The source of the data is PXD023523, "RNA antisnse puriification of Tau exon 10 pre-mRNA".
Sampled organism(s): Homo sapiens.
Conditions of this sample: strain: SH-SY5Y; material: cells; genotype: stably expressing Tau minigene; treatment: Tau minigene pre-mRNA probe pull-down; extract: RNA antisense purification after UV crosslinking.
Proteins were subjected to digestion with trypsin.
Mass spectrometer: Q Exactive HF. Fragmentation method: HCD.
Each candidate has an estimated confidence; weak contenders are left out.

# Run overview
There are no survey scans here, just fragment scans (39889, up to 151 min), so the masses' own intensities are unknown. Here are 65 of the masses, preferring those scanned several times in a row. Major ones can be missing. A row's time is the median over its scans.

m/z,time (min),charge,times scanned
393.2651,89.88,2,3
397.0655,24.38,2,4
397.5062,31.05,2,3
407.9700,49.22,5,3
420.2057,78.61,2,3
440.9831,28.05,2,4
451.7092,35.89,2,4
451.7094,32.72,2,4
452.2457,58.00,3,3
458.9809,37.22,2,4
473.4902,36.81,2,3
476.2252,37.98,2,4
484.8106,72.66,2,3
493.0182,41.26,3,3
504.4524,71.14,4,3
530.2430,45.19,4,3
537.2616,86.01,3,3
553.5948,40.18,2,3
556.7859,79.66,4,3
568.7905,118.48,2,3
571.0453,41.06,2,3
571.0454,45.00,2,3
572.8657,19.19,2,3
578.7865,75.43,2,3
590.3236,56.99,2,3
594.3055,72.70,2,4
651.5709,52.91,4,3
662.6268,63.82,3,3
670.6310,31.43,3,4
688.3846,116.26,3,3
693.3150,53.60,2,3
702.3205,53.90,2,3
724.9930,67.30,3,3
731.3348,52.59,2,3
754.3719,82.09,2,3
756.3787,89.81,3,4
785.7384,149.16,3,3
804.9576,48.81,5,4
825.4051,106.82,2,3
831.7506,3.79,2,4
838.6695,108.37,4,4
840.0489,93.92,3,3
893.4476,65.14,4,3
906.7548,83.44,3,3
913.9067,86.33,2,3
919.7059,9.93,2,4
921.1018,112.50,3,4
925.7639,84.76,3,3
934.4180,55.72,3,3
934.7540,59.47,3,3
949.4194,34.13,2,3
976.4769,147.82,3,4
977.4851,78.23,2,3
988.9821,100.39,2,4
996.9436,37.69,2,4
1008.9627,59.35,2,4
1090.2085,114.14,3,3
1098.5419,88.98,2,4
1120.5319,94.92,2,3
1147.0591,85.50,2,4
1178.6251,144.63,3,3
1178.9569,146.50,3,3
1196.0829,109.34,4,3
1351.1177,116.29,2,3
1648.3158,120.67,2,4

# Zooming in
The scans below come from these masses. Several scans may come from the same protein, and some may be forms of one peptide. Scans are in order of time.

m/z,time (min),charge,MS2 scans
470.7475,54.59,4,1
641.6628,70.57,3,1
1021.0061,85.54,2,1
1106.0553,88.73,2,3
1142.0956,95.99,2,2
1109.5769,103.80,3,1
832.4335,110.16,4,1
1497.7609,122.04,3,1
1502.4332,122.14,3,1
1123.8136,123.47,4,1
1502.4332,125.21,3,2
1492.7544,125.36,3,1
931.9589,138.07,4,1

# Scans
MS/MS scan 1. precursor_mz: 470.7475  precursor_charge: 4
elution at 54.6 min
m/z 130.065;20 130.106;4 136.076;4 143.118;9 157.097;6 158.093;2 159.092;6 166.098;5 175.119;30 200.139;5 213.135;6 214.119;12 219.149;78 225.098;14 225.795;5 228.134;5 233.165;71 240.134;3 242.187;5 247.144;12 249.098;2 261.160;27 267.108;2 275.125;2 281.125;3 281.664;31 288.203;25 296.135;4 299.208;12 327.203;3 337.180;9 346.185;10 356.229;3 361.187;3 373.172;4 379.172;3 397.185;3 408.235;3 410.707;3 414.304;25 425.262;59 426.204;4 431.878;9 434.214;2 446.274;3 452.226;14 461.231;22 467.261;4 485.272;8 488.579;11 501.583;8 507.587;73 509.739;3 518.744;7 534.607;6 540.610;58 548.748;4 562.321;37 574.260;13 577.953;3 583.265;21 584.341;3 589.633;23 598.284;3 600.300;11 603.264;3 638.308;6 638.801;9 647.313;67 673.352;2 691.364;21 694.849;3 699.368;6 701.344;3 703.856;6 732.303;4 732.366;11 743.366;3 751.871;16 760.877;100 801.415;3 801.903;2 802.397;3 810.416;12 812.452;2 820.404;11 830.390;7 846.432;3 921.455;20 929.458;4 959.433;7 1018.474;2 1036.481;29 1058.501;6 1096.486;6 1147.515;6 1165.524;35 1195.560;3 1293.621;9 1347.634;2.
Possible sequences:
1. IFVGGIKEDTEEHHLR - 0.65
2. LFVGGIKEDTEEHHLR - 0.30
From: Heterogeneous nuclear ribonucleoproteins A2/B1 (HNRNPA2B1, P22626) (or a close relative)
Assigned peaks, taking the likeliest candidate: 157.097 VG internal, 158.093 y1-NH3, 175.119 y1, 213.135 y3^2, 214.119 VGG internal, 219.149 FV-CO internal, 228.134 GGI internal, 233.165 a2, 242.187 IK internal, 247.144 FV internal, 249.098 EH-H2O internal, 261.160 b2, 267.108 EH internal, 275.125 HH internal, 281.664 y4^2, 288.203 y2, 299.208 GIK internal, 327.203 VGGI internal, 337.180 y5-H2O^2, 346.185 y5^2, 356.229 GGIK internal, 361.187 FVGG internal, 373.172 KED internal, 408.235 y3-NH3, 410.707 y6^2, 425.262 y3, 431.878 y10^3, 452.226 y7-H2O^2, 461.231 y7^2, 488.579 y12^3, 507.587 y13^3, 509.739 y8-H2O^2, 518.744 y8^2, 540.610 y14^3, 562.321 y4, 574.260 y9-H2O^2, 583.265 y9^2, 589.633 y15^3, 638.308 y10-H2O^2, 638.801 y10-NH3^2, 647.313 y10^2, 673.352 y5-H2O, 691.364 y5, 694.849 y11-H2O^2, 703.856 y11^2, 732.366 y12^2, 751.871 y13-H2O^2, 760.877 y13^2, 801.903 y14-NH3^2, 802.397 y6-H2O, 810.416 y14^2, 820.404 y6, 921.455 y7, 1018.474 y8-H2O, 1036.481 y8, 1147.515 y9-H2O, 1165.524 y9, 1293.621 y10

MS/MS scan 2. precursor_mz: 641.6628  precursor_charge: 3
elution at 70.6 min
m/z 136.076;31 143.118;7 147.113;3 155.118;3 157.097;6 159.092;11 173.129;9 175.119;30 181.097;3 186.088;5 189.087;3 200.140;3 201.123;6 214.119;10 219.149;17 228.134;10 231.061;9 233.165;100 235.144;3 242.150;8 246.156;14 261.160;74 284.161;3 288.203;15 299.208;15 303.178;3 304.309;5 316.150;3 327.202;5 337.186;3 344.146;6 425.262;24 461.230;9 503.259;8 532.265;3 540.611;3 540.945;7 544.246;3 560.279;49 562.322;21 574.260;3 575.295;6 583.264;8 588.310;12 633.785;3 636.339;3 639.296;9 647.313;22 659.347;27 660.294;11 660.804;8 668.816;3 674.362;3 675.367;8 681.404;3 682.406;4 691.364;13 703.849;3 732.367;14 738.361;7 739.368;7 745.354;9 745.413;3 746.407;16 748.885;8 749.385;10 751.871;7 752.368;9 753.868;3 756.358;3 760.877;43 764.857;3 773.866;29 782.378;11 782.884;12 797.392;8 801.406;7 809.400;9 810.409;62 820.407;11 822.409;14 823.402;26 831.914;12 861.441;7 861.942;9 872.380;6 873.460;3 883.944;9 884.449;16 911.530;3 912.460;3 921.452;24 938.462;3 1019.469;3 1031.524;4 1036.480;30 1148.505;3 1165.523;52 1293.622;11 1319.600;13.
Possible sequences: no reliable match

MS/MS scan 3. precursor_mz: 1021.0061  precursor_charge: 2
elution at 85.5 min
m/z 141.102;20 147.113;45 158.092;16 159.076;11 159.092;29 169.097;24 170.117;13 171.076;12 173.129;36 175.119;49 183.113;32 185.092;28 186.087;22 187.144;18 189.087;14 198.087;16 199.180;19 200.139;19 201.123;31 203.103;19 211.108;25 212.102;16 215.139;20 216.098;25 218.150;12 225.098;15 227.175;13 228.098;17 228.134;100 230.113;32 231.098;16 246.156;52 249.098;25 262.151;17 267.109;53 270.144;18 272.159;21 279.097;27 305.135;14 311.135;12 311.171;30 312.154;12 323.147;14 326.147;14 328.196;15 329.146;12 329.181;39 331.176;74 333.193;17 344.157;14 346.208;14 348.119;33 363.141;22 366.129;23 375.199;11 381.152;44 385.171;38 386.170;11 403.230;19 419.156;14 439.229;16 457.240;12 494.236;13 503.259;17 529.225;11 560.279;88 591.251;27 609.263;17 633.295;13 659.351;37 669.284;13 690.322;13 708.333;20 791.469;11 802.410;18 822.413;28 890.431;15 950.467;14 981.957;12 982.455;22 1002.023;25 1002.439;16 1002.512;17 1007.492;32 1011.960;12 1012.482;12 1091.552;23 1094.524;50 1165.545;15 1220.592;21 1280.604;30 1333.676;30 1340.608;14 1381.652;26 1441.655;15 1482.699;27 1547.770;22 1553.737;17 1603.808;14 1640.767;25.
Possible sequences:
1. EHNIDVLEGNEQFINAAK - 0.99
From: Trypsin (P00761, Sus scrofa), a common contaminant
Assigned peaks: 147.113 y1, 200.139 y2-H2O, 201.123 y2-NH3, 218.150 y2, 249.098 b2-H2O, 267.109 b2, 272.159 y3-NH3, 363.141 b3-H2O, 381.152 b3, 403.230 y4, 494.236 b4, 503.259 QFIN internal, 591.251 b5-H2O, 609.263 b5, 690.322 b6-H2O, 708.333 b6, 822.413 y15-NH3^2, 950.467 b8, 1012.482 prec-NH3^2, 1091.552 y10, 1220.592 y11, 1333.676 y12, 1547.770 y14

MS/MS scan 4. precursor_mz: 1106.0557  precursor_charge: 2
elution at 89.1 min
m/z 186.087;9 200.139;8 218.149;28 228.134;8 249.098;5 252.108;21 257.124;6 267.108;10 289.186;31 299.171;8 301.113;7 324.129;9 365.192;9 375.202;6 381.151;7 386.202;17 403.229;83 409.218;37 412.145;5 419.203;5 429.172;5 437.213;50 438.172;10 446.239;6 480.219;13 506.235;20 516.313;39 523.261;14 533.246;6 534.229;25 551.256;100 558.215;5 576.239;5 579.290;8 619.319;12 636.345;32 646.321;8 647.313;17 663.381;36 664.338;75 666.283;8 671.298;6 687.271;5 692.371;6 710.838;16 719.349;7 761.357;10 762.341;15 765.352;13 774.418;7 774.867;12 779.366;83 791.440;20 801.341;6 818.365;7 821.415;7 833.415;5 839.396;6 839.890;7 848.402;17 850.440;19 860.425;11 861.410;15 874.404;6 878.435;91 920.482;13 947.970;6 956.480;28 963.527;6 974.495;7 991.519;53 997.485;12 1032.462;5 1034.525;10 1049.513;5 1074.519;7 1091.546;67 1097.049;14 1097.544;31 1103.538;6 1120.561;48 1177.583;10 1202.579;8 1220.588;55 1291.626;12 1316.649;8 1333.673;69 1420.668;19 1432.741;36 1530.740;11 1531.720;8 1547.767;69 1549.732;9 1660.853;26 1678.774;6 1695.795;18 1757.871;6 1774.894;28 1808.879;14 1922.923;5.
Against scan 3, the neutral mass is about 170.10 Da heavier. The peaks in common include scan 3's y2, y4, y10, y11, y12 and y14. Shifted by that mass: scan 3's b2 to 437.213 (b4 here), b3 to 551.256 (b5 here), b4 to 664.338 (b6 here), b5 to 779.366 (b7 here), b6 to 878.435 (b8 here).
Possible sequences:
1. LGEHNIDVLEGNEQFINAAK - 0.99
From: Trypsin (P00761, Sus scrofa), a common contaminant
Assigned peaks: 186.087 NA internal, 200.139 y2-H2O, 218.149 y2, 228.134 NI internal, 249.098 EH-H2O internal, 252.108 HN internal, 257.124 NAA internal, 267.108 EH internal, 289.186 y3, 299.171 INA internal, 301.113 EGN internal, 324.129 GEH internal, 365.192 HNI internal, 375.202 FIN internal, 381.151 EHN internal, 386.202 y4-NH3, 403.229 y4, 409.218 a4, 419.203 b4-H2O, 429.172 GNEQ internal, 437.213 b4, 438.172 GEHN internal, 446.239 FINA internal, 480.219 HNID internal, 516.313 y5, 523.261 a5, 533.246 b5-H2O, 534.229 b5-NH3, 551.256 b5, 636.345 a6, 646.321 b12^2, 647.313 b6-NH3, 663.381 y6, 664.338 b6, 710.838 b13^2, 761.357 b7-H2O, 762.341 b7-NH3, 774.418 y7-NH3, 774.867 b14^2, 779.366 b7, 791.440 y7, 839.396 b15-H2O^2, 839.890 b15-NH3^2, 848.402 b15^2, 850.440 a8, 860.425 b8-H2O, 861.410 b8-NH3, 878.435 b8, 920.482 y8, 947.970 y17-NH3^2, 956.480 y17^2, 963.527 a9, 974.495 b9-NH3, 991.519 b9, 997.485 b18^2, 1034.525 y9, 1049.513 y19^2, 1074.519 y10-NH3, 1091.546 y10, 1097.049 prec-H2O^2, 1097.544 prec-NH3^2, 1103.538 b10-NH3, 1120.561 b10, 1177.583 b11, 1202.579 y11-H2O, 1220.588 y11, 1291.626 b12, 1316.649 y12-NH3, 1333.673 y12, 1420.668 b13, 1432.741 y13, 1547.767 y14, 1660.853 y15, 1678.774 b15-NH3, 1695.795 b15, 1757.871 y16-NH3, 1774.894 y16, 1808.879 b16, 1922.923 b17

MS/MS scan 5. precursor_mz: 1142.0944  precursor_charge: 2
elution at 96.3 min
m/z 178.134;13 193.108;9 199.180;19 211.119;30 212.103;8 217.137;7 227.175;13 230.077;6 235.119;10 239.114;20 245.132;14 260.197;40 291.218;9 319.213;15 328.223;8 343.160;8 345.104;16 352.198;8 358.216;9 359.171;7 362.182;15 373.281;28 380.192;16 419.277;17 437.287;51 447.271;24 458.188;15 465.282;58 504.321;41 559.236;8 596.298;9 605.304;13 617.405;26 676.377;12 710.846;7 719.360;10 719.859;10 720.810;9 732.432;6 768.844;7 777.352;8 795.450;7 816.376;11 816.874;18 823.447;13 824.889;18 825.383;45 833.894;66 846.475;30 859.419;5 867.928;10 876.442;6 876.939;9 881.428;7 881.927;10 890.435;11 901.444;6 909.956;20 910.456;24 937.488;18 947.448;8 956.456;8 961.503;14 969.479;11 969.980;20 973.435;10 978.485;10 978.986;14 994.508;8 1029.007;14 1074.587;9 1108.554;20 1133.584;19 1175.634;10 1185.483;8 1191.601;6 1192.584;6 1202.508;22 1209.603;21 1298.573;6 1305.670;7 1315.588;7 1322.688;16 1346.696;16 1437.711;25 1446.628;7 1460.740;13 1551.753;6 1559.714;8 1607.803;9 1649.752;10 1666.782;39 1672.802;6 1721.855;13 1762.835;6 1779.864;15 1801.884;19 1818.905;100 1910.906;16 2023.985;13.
Possible sequences:
1. IITHPNFNGNTLDNDIMLIK - 0.99
From: Trypsin (P00761, Sus scrofa), a common contaminant
Assigned peaks: 199.180 a2, 211.119 TH-CO internal, 212.103 PN internal, 217.137 IM-CO internal, 227.175 b2, 230.077 DN internal, 235.119 HP internal, 239.114 TH internal, 245.132 IM internal, 260.197 y2, 328.223 b3, 343.160 LDN internal, 345.104 DND internal, 352.198 ITH internal, 358.216 IML internal, 359.171 PNF internal, 373.281 y3, 437.287 a4, 447.271 b4-H2O, 458.188 LDND internal, 465.282 b4, 504.321 y4, 596.298 b11-H2O^2, 605.304 b11^2, 617.405 y5, 676.377 b6, 710.846 b13-NH3^2, 719.360 b13^2, 719.859 b13^2 13C, 732.432 y6, 795.450 a7, 823.447 b7, 824.889 b15-H2O^2, 825.383 b15-NH3^2, 833.894 b15^2, 846.475 y7, 881.428 b16-H2O^2, 881.927 b16-NH3^2, 890.435 b16^2, 901.444 y16-NH3^2, 909.956 y16^2, 910.456 y16^2 13C, 937.488 b8, 947.448 b17-NH3^2, 961.503 y8, 969.479 y17-H2O^2, 969.980 y17-NH3^2, 978.485 y17^2, 978.986 y17^2 13C, 994.508 b9, 1029.007 y18^2, 1074.587 y9, 1108.554 b10, 1133.584 prec-NH3^2, 1175.634 y10, 1191.601 b11-H2O, 1192.584 b11-NH3, 1209.603 b11, 1322.688 b12, 1346.696 y12, 1437.711 b13, 1460.740 y13, 1551.753 b14, 1607.803 y14, 1649.752 b15-NH3, 1666.782 b15, 1721.855 y15, 1762.835 b16-NH3, 1779.864 b16, 1801.884 y16-NH3, 1818.905 y16, 1910.906 b17, 2023.985 b18

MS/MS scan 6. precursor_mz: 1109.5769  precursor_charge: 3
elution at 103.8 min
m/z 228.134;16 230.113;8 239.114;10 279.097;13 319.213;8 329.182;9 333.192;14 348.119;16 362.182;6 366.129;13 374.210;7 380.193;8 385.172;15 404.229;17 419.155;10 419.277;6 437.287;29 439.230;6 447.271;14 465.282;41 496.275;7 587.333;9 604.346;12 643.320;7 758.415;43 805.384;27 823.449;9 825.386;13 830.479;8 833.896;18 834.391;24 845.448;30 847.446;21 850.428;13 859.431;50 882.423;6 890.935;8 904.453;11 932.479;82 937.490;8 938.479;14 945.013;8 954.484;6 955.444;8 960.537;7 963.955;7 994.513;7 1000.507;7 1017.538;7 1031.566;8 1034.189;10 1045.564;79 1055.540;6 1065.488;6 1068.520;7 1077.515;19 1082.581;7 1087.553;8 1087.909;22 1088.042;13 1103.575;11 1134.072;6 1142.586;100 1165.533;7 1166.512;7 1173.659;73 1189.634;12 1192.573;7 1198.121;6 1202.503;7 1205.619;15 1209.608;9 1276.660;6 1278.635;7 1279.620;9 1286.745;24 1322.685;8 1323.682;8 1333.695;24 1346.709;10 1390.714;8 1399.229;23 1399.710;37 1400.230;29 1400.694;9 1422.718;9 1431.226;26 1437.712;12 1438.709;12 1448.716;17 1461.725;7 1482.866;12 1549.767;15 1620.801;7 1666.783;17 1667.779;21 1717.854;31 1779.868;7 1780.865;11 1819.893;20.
Possible sequences:
1. IITHPNFNGNTLDNDIM(+15.99)LIKLSSPATLNSR via the M+1 peak - 0.90
From: Trypsin (P00761, Sus scrofa), a common contaminant
Assigned peaks: 329.182 NTL internal, 374.210 IM(+15.99)L internal, 437.287 a4, 447.271 b4-H2O, 465.282 b4, 587.333 y11^2, 758.415 y7, 823.449 b7, 825.386 b15-NH3^2, 830.479 y15^2, 833.896 b15^2, 834.391 b15^2 13C, 845.448 y8, 932.479 y9, 937.490 b8, 945.013 y17^2, 955.444 b17-NH3^2, 963.955 b17^2, 994.513 b9, 1045.564 y10, 1068.520 b19-NH3^2, 1087.909 prec-CH4SO^3, 1103.575 prec-NH3^3, 1173.659 y11, 1192.573 b11-NH3, 1209.608 b11, 1286.745 y12, 1322.685 b12, 1323.682 b12 13C, 1399.229 y26-CH4SO^2, 1422.718 y26-NH3^2, 1431.226 y26^2, 1437.712 b13, 1438.709 b13 13C, 1482.866 y14-CH4SO, 1666.783 b15, 1667.779 b15 13C, 1779.868 b16, 1780.865 b16 13C

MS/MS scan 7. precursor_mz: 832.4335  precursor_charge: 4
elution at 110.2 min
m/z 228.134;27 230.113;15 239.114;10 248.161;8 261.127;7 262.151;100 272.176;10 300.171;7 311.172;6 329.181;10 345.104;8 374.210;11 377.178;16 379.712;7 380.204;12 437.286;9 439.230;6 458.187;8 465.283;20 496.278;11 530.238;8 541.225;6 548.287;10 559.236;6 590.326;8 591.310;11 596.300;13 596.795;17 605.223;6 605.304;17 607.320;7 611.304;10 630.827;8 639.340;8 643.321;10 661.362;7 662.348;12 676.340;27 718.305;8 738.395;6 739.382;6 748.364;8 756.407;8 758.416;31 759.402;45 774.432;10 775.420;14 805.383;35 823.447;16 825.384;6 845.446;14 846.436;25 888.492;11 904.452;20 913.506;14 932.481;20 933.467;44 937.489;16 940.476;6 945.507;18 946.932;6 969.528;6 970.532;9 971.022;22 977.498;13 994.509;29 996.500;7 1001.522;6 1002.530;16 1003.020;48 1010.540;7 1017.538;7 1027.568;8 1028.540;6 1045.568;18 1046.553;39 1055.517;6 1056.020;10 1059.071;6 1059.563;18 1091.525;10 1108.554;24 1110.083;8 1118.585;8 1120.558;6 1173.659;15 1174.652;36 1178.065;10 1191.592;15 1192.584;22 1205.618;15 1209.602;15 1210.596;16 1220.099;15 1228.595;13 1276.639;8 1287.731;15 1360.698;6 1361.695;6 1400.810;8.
Relative to scan 5, this peptide measures about 1043.53 Da heavier. The peaks in common include scan 5's b4, b7, b8, b9, b10, b11 and b11^2.
Possible sequences:
1. IITHPNFNGNTLDNDIM(+15.99)LIKLSSPATLN(+0.98)SR - 0.99
From: Trypsin (P00761, Sus scrofa), a common contaminant
Assigned peaks: 239.114 TH internal, 261.127 IM(+15.99) internal, 262.151 y2, 311.172 NTL-H2O internal, 329.181 NTL internal, 345.104 DND internal, 374.210 IM(+15.99)L internal, 377.178 y3, 380.204 y7^2, 437.286 a4, 458.187 LDND internal, 465.283 b4, 530.238 PNFNG internal, 591.310 y5, 596.300 b11-H2O^2, 596.795 b11-NH3^2, 605.304 b11^2, 662.348 y6, 759.402 y7, 774.432 y14^2, 823.447 b7, 825.384 b15-NH3^2, 846.436 y8, 888.492 y16^2, 913.506 y17-CH4SO^2, 933.467 y9, 937.489 b8, 945.507 y17^2, 971.022 y18-CH4SO^2, 994.509 b9, 1003.020 y18^2, 1027.568 y19-CH4SO^2, 1028.540 y10-H2O, 1046.553 y10, 1059.563 y19^2, 1091.525 b10-NH3, 1108.554 b10, 1110.083 y20^2, 1174.652 y11, 1191.592 b11-H2O, 1192.584 b11-NH3, 1209.602 b11, 1210.596 b11 13C, 1287.731 y12, 1400.810 y13

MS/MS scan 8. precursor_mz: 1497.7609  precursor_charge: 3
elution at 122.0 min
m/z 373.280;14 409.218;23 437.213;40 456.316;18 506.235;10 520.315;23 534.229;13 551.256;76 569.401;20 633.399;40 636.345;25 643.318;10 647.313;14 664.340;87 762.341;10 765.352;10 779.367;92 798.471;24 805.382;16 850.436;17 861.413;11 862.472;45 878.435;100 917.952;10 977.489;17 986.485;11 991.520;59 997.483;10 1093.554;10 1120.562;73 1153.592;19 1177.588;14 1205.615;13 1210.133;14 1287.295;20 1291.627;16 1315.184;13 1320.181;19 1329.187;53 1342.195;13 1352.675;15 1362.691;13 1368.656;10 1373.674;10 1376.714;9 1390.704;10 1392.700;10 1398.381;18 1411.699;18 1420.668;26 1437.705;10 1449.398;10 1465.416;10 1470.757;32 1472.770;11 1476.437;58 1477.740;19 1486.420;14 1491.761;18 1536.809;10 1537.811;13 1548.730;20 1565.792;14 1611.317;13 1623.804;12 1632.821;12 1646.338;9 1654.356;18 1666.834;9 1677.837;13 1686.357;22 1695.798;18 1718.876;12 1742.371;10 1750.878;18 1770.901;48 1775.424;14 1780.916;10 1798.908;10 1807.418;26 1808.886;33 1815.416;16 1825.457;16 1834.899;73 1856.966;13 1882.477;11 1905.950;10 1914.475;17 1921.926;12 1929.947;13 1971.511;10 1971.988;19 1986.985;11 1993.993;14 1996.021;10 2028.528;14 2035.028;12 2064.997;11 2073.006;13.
Against scan 4, the neutral mass is about 2280.16 Da heavier. Shared peaks include scan 4's b9, b10, b11, b12, b13, b15, b16 and b18^2.
Possible sequences:
1. LGEHNIDVLEGNEQFINAAKIITHPNFNGNTLDNDIM(+15.99)LIK - 0.99
From: Trypsin (P00761, Sus scrofa), a common contaminant
Assigned peaks: 373.280 y3, 409.218 a4, 437.213 b4, 456.316 y4-CH4SO, 520.315 y4, 534.229 b5-NH3, 551.256 b5, 569.401 y5-CH4SO, 633.399 y5, 636.345 a6, 647.313 b6-NH3, 664.340 b6, 762.341 b7-NH3, 779.367 b7, 798.471 y7-CH4SO, 850.436 a8, 861.413 b8-NH3, 862.472 y7, 878.435 b8, 917.952 y16^2, 977.489 y8, 986.485 y17^2, 991.520 b9, 997.483 b18^2, 1093.554 y19^2, 1120.562 b10, 1153.592 b21^2, 1177.588 b11, 1205.615 y21-NH3^2, 1210.133 b22^2, 1291.627 b12, 1320.181 b24-H2O^2, 1329.187 b24^2, 1342.195 y24^2, 1362.691 y12, 1420.668 b13, 1491.761 prec-H2O^3, 1548.730 b14, 1623.804 y14, 1654.356 y30-CH4SO^2, 1677.837 y30-NH3^2, 1686.357 y30^2, 1695.798 b15, 1718.876 y31-CH4SO^2, 1742.371 y31-NH3^2, 1750.878 y31^2, 1770.901 y16-CH4SO, 1775.424 y32-CH4SO^2, 1798.908 y32-NH3^2, 1807.418 y32^2, 1808.886 b16, 1815.416 b33^2, 1834.899 y16, 1856.966 y33^2, 1882.477 y34-CH4SO^2, 1905.950 y34-NH3^2, 1914.475 y34^2, 1929.947 b35^2, 2064.997 b19, 2073.006 y18

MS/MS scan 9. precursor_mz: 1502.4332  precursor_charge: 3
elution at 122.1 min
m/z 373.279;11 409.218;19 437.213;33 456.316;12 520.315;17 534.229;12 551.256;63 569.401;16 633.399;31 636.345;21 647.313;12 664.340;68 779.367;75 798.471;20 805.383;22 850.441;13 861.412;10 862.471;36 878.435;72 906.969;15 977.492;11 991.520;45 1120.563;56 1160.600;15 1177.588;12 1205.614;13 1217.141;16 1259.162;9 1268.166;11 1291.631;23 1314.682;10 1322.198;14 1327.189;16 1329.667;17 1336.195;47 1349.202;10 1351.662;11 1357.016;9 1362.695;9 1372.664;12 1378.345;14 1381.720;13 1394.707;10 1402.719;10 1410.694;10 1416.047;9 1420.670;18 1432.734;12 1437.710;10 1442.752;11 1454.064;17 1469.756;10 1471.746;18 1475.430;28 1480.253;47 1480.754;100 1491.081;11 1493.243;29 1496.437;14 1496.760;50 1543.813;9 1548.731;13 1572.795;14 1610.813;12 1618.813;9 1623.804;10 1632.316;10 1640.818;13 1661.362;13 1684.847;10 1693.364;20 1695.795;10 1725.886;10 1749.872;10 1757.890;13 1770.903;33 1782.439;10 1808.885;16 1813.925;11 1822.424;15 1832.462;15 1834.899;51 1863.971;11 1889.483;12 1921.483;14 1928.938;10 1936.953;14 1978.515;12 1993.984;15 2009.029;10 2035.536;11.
Against scan 8, this peptide measures about 14.02 Da heavier. Recurring here: scan 8's y3, y4, y5, y7, y8, y12, y14 and y16. Moved by the same mass, divided by the ion's charge: that scan's b21^2 to 1160.600, b22^2 to 1217.141, b24^2 to 1336.195, b33^2 to 1822.424, b35^2 to 1936.953.
Possible sequences:
1. LGEHNIDVLEGNEQFINAAK(+14.02)IITHPNFNGNTLDNDIM(+15.99)LIK - 0.85
2. something unlisted - 0.15
From: Trypsin (P00761, Sus scrofa), a common contaminant
Assigned peaks: 373.279 y3, 409.218 a4, 437.213 b4, 456.316 y4-CH4SO, 520.315 y4, 534.229 b5-NH3, 551.256 b5, 569.401 y5-CH4SO, 633.399 y5, 636.345 a6, 647.313 b6-NH3, 664.340 b6, 779.367 b7, 798.471 y7-CH4SO, 850.441 a8, 861.412 b8-NH3, 862.471 y7, 878.435 b8, 977.492 y8, 991.520 b9, 1120.563 b10, 1160.600 b21^2, 1177.588 b11, 1217.141 b22^2, 1259.162 b23-NH3^2, 1291.631 b12, 1327.189 b24-H2O^2, 1336.195 b24^2, 1349.202 y24^2, 1362.695 y12, 1402.719 y37^3, 1420.670 b13, 1432.734 b26-H2O^2, 1496.437 prec-H2O^3, 1496.760 prec-NH3^3, 1548.731 b14, 1623.804 y14, 1661.362 y30-CH4SO^2, 1684.847 y30-NH3^2, 1693.364 y30^2, 1695.795 b15, 1725.886 y31-CH4SO^2, 1757.890 y31^2, 1770.903 y16-CH4SO, 1808.885 b16, 1822.424 b33^2, 1834.899 y16, 1863.971 y33^2, 1889.483 y34-CH4SO^2, 1921.483 y34^2, 1936.953 b35^2, 1993.984 b18

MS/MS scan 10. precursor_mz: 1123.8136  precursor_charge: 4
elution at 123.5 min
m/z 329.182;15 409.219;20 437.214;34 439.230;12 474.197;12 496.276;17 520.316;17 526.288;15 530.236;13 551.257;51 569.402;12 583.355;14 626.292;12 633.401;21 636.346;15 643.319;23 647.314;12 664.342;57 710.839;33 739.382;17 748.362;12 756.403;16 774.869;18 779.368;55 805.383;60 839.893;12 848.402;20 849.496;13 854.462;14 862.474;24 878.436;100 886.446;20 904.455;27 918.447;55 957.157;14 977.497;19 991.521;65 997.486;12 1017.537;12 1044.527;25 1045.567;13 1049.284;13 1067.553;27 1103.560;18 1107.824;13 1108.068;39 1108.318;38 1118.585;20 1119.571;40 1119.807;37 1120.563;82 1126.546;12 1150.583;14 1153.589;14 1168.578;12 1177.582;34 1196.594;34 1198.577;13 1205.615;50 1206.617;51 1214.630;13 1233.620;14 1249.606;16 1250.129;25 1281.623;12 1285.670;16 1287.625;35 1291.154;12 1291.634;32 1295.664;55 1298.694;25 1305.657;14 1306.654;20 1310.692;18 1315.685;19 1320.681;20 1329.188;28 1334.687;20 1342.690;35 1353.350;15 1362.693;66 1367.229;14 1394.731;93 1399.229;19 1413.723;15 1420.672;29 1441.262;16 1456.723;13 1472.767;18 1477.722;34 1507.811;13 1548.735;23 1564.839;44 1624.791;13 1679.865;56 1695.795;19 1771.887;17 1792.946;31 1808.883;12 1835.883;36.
Relative to scan 8, the neutral mass is about 0.96 Da heavier. Recurring here: scan 8's b18^2, b21^2, b24^2, y4, y5, y7, y8 and y12. Shifted by that mass, divided by the ion's charge: that scan's y14 to 1624.791, y16 to 1835.883, y16^2 to 918.447, y24^2 to 1342.690.
Possible sequences:
1. LGEHNIDVLEGNEQFINAAKIITHPNFN(+0.98)GNTLDNDIM(+15.99)LIK - 0.95
From: Trypsin (P00761, Sus scrofa), a common contaminant
Assigned peaks: 329.182 NTL internal, 409.219 a4, 437.214 b4, 474.197 PNFN(+0.98) internal, 520.316 y4, 551.257 b5, 569.402 y5-CH4SO, 633.401 y5, 636.346 a6, 647.314 b6-NH3, 664.342 b6, 710.839 b13^2, 774.869 b14^2, 779.368 b7, 839.893 b15-NH3^2, 848.402 b15^2, 862.474 y7, 878.436 b8, 886.446 y16-CH4SO^2, 918.447 y16^2, 977.497 y8, 991.521 b9, 997.486 b18^2, 1107.824 prec-CH4SO^4, 1108.068 prec-CH4SO^4 13C, 1108.318 prec-CH4SO^4 13C2, 1118.585 y20-CH4SO^2, 1119.571 prec-NH3^4, 1120.563 b10, 1150.583 y20^2, 1153.589 b21^2, 1177.582 b11, 1205.615 y32^3, 1214.630 y21^2, 1285.670 y23^2, 1291.634 b12, 1298.694 y12-CH4SO, 1310.692 y24-CH4SO^2, 1320.681 b24-NH3^2, 1329.188 b24^2, 1342.690 y24^2, 1362.693 y12, 1367.229 y25-CH4SO^2, 1399.229 y25^2, 1413.723 y13-CH4SO, 1420.672 b13, 1472.767 y26^2, 1477.722 y13, 1548.735 b14, 1624.791 y14, 1695.795 b15, 1771.887 y16-CH4SO, 1808.883 b16, 1835.883 y16

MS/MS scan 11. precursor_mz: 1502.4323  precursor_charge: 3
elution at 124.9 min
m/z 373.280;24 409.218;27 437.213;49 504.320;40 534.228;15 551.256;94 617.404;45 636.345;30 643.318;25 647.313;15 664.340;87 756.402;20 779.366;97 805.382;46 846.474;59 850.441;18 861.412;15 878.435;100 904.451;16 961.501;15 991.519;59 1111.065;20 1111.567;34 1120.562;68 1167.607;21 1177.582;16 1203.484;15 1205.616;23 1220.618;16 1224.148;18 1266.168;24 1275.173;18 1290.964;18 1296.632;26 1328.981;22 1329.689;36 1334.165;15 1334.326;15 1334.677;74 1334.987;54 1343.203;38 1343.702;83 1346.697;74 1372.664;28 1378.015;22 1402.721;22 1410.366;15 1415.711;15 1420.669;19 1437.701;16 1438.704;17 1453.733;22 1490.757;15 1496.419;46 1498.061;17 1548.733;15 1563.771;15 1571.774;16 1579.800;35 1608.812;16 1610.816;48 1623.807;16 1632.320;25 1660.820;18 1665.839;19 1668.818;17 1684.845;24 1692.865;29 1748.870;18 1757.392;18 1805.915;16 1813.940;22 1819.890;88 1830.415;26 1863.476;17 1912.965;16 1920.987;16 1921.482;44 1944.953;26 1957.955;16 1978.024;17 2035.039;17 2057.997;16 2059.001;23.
Possible sequences: unknown

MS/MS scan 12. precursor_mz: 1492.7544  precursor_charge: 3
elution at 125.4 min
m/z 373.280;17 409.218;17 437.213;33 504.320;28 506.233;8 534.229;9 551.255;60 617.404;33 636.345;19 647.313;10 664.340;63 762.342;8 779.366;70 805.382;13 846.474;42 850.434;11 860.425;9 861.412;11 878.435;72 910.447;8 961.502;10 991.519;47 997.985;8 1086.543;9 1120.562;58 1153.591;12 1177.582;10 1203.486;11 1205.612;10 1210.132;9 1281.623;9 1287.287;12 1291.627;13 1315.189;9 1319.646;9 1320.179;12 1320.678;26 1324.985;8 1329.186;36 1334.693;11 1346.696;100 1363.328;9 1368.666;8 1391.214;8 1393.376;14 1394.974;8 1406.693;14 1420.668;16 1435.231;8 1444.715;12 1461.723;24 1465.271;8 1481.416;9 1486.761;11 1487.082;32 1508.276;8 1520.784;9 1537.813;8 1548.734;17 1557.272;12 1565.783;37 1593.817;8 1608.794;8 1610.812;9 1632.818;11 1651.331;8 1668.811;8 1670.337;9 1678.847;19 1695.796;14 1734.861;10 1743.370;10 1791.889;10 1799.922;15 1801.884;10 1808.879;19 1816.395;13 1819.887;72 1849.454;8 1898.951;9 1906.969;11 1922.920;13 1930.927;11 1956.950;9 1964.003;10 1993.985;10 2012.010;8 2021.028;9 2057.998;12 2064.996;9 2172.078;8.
Against scan 10, the neutral mass is about 15.98 Da lighter. Shared peaks include scan 10's b11, b12, b13, b14, b15, b16, b21^2 and b24^2. Shifted by that mass: scan 10's y4 to 504.320, y5 to 617.404, y7 to 846.474, y8 to 961.502, y12 to 1346.696.
Possible sequences:
1. LGEHNIDVLEGNEQFINAAKIITHPNFN(+0.98)GNTLDNDIMLIK - 0.99
From: Trypsin (P00761, Sus scrofa), a common contaminant
Assigned peaks: 373.280 y3, 409.218 a4, 437.213 b4, 504.320 y4, 534.229 b5-NH3, 551.255 b5, 617.404 y5, 636.345 a6, 647.313 b6-NH3, 664.340 b6, 762.342 b7-NH3, 779.366 b7, 846.474 y7, 860.425 b8-H2O, 861.412 b8-NH3, 878.435 b8, 910.447 y16^2, 961.502 y8, 991.519 b9, 1120.562 b10, 1153.591 b21^2, 1177.582 b11, 1210.132 b22^2, 1291.627 b12, 1320.179 b24-H2O^2, 1320.678 b24-NH3^2, 1329.186 b24^2, 1334.693 y24^2, 1346.696 y12, 1420.668 b13, 1461.723 y13, 1486.761 prec-H2O^3, 1487.082 prec-NH3^3, 1508.276 b27^2, 1548.734 b14, 1557.272 b28-NH3^2, 1565.783 b28^2, 1608.794 y14, 1670.337 y30-NH3^2, 1678.847 y30^2, 1695.796 b15, 1734.861 y31-NH3^2, 1743.370 y31^2, 1799.922 y32^2, 1801.884 y16-H2O, 1808.879 b16, 1819.887 y16, 1849.454 y33^2, 1906.969 y34^2, 1922.920 b17, 1956.950 y17, 2012.010 y36-NH3^2, 2057.998 y18, 2064.996 b19

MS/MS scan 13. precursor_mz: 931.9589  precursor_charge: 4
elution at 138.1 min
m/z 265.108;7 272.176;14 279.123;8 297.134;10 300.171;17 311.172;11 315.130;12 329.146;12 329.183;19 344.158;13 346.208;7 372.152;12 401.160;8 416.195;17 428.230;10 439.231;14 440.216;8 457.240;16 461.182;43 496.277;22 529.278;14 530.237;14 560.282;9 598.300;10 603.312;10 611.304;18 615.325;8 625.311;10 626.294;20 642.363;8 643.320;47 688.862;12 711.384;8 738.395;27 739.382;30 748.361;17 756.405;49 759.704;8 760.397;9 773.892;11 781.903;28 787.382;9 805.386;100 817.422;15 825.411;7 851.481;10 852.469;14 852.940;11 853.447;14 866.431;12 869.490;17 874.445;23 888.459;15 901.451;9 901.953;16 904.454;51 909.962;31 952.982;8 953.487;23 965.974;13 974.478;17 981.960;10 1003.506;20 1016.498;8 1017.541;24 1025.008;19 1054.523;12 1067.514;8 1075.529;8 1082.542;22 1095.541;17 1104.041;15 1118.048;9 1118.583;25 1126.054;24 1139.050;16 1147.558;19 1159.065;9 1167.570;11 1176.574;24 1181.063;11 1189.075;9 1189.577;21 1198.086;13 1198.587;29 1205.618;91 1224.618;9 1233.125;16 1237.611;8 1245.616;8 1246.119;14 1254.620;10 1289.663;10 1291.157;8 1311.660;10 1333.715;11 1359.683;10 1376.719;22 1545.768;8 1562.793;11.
Possible sequences: no peptide assigned

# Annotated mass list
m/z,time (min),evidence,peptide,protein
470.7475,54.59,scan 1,IFVGGIKEDTEEHHLR (I or L uncertain),HNRNPA2B1 (or a close relative)
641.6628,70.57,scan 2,unassigned,-
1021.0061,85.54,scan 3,EHNIDVLEGNEQFINAAK,"Trypsin (P00761) of Sus scrofa, a contaminant"
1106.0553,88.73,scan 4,LGEHNIDVLEGNEQFINAAK,"Trypsin (P00761) of Sus scrofa, a contaminant"
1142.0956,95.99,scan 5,IITHPNFNGNTLDNDIMLIK,"Trypsin (P00761) of Sus scrofa, a contaminant"
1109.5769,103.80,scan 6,IITHPNFNGNTLDNDIM(+15.99)LIKLSSPATLNSR via the M+1 peak,"Trypsin (P00761) of Sus scrofa, a contaminant"
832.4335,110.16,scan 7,IITHPNFNGNTLDNDIM(+15.99)LIKLSSPATLN(+0.98)SR,"Trypsin (P00761) of Sus scrofa, a contaminant"
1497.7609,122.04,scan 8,LGEHNIDVLEGNEQFINAAKIITHPNFNGNTLDNDIM(+15.99)LIK,"Trypsin (P00761) of Sus scrofa, a contaminant"
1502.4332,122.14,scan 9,LGEHNIDVLEGNEQFINAAK(+14.02)IITHPNFNGNTLDNDIM(+15.99)LIK,"Trypsin (P00761) of Sus scrofa, a contaminant"
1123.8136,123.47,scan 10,LGEHNIDVLEGNEQFINAAKIITHPNFN(+0.98)GNTLDNDIM(+15.99)LIK,"Trypsin (P00761) of Sus scrofa, a contaminant"
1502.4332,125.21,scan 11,unassigned,-
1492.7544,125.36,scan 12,LGEHNIDVLEGNEQFINAAKIITHPNFN(+0.98)GNTLDNDIMLIK,"Trypsin (P00761) of Sus scrofa, a contaminant"
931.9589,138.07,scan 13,unassigned,-

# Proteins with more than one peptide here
- Scans 3, 4, 5, 6, 7, 8, 9, 10 and 12: 5 peptides of Trypsin (P00761, Sus scrofa), a common contaminant. These scans cover residues 58-107 of its 231 residues.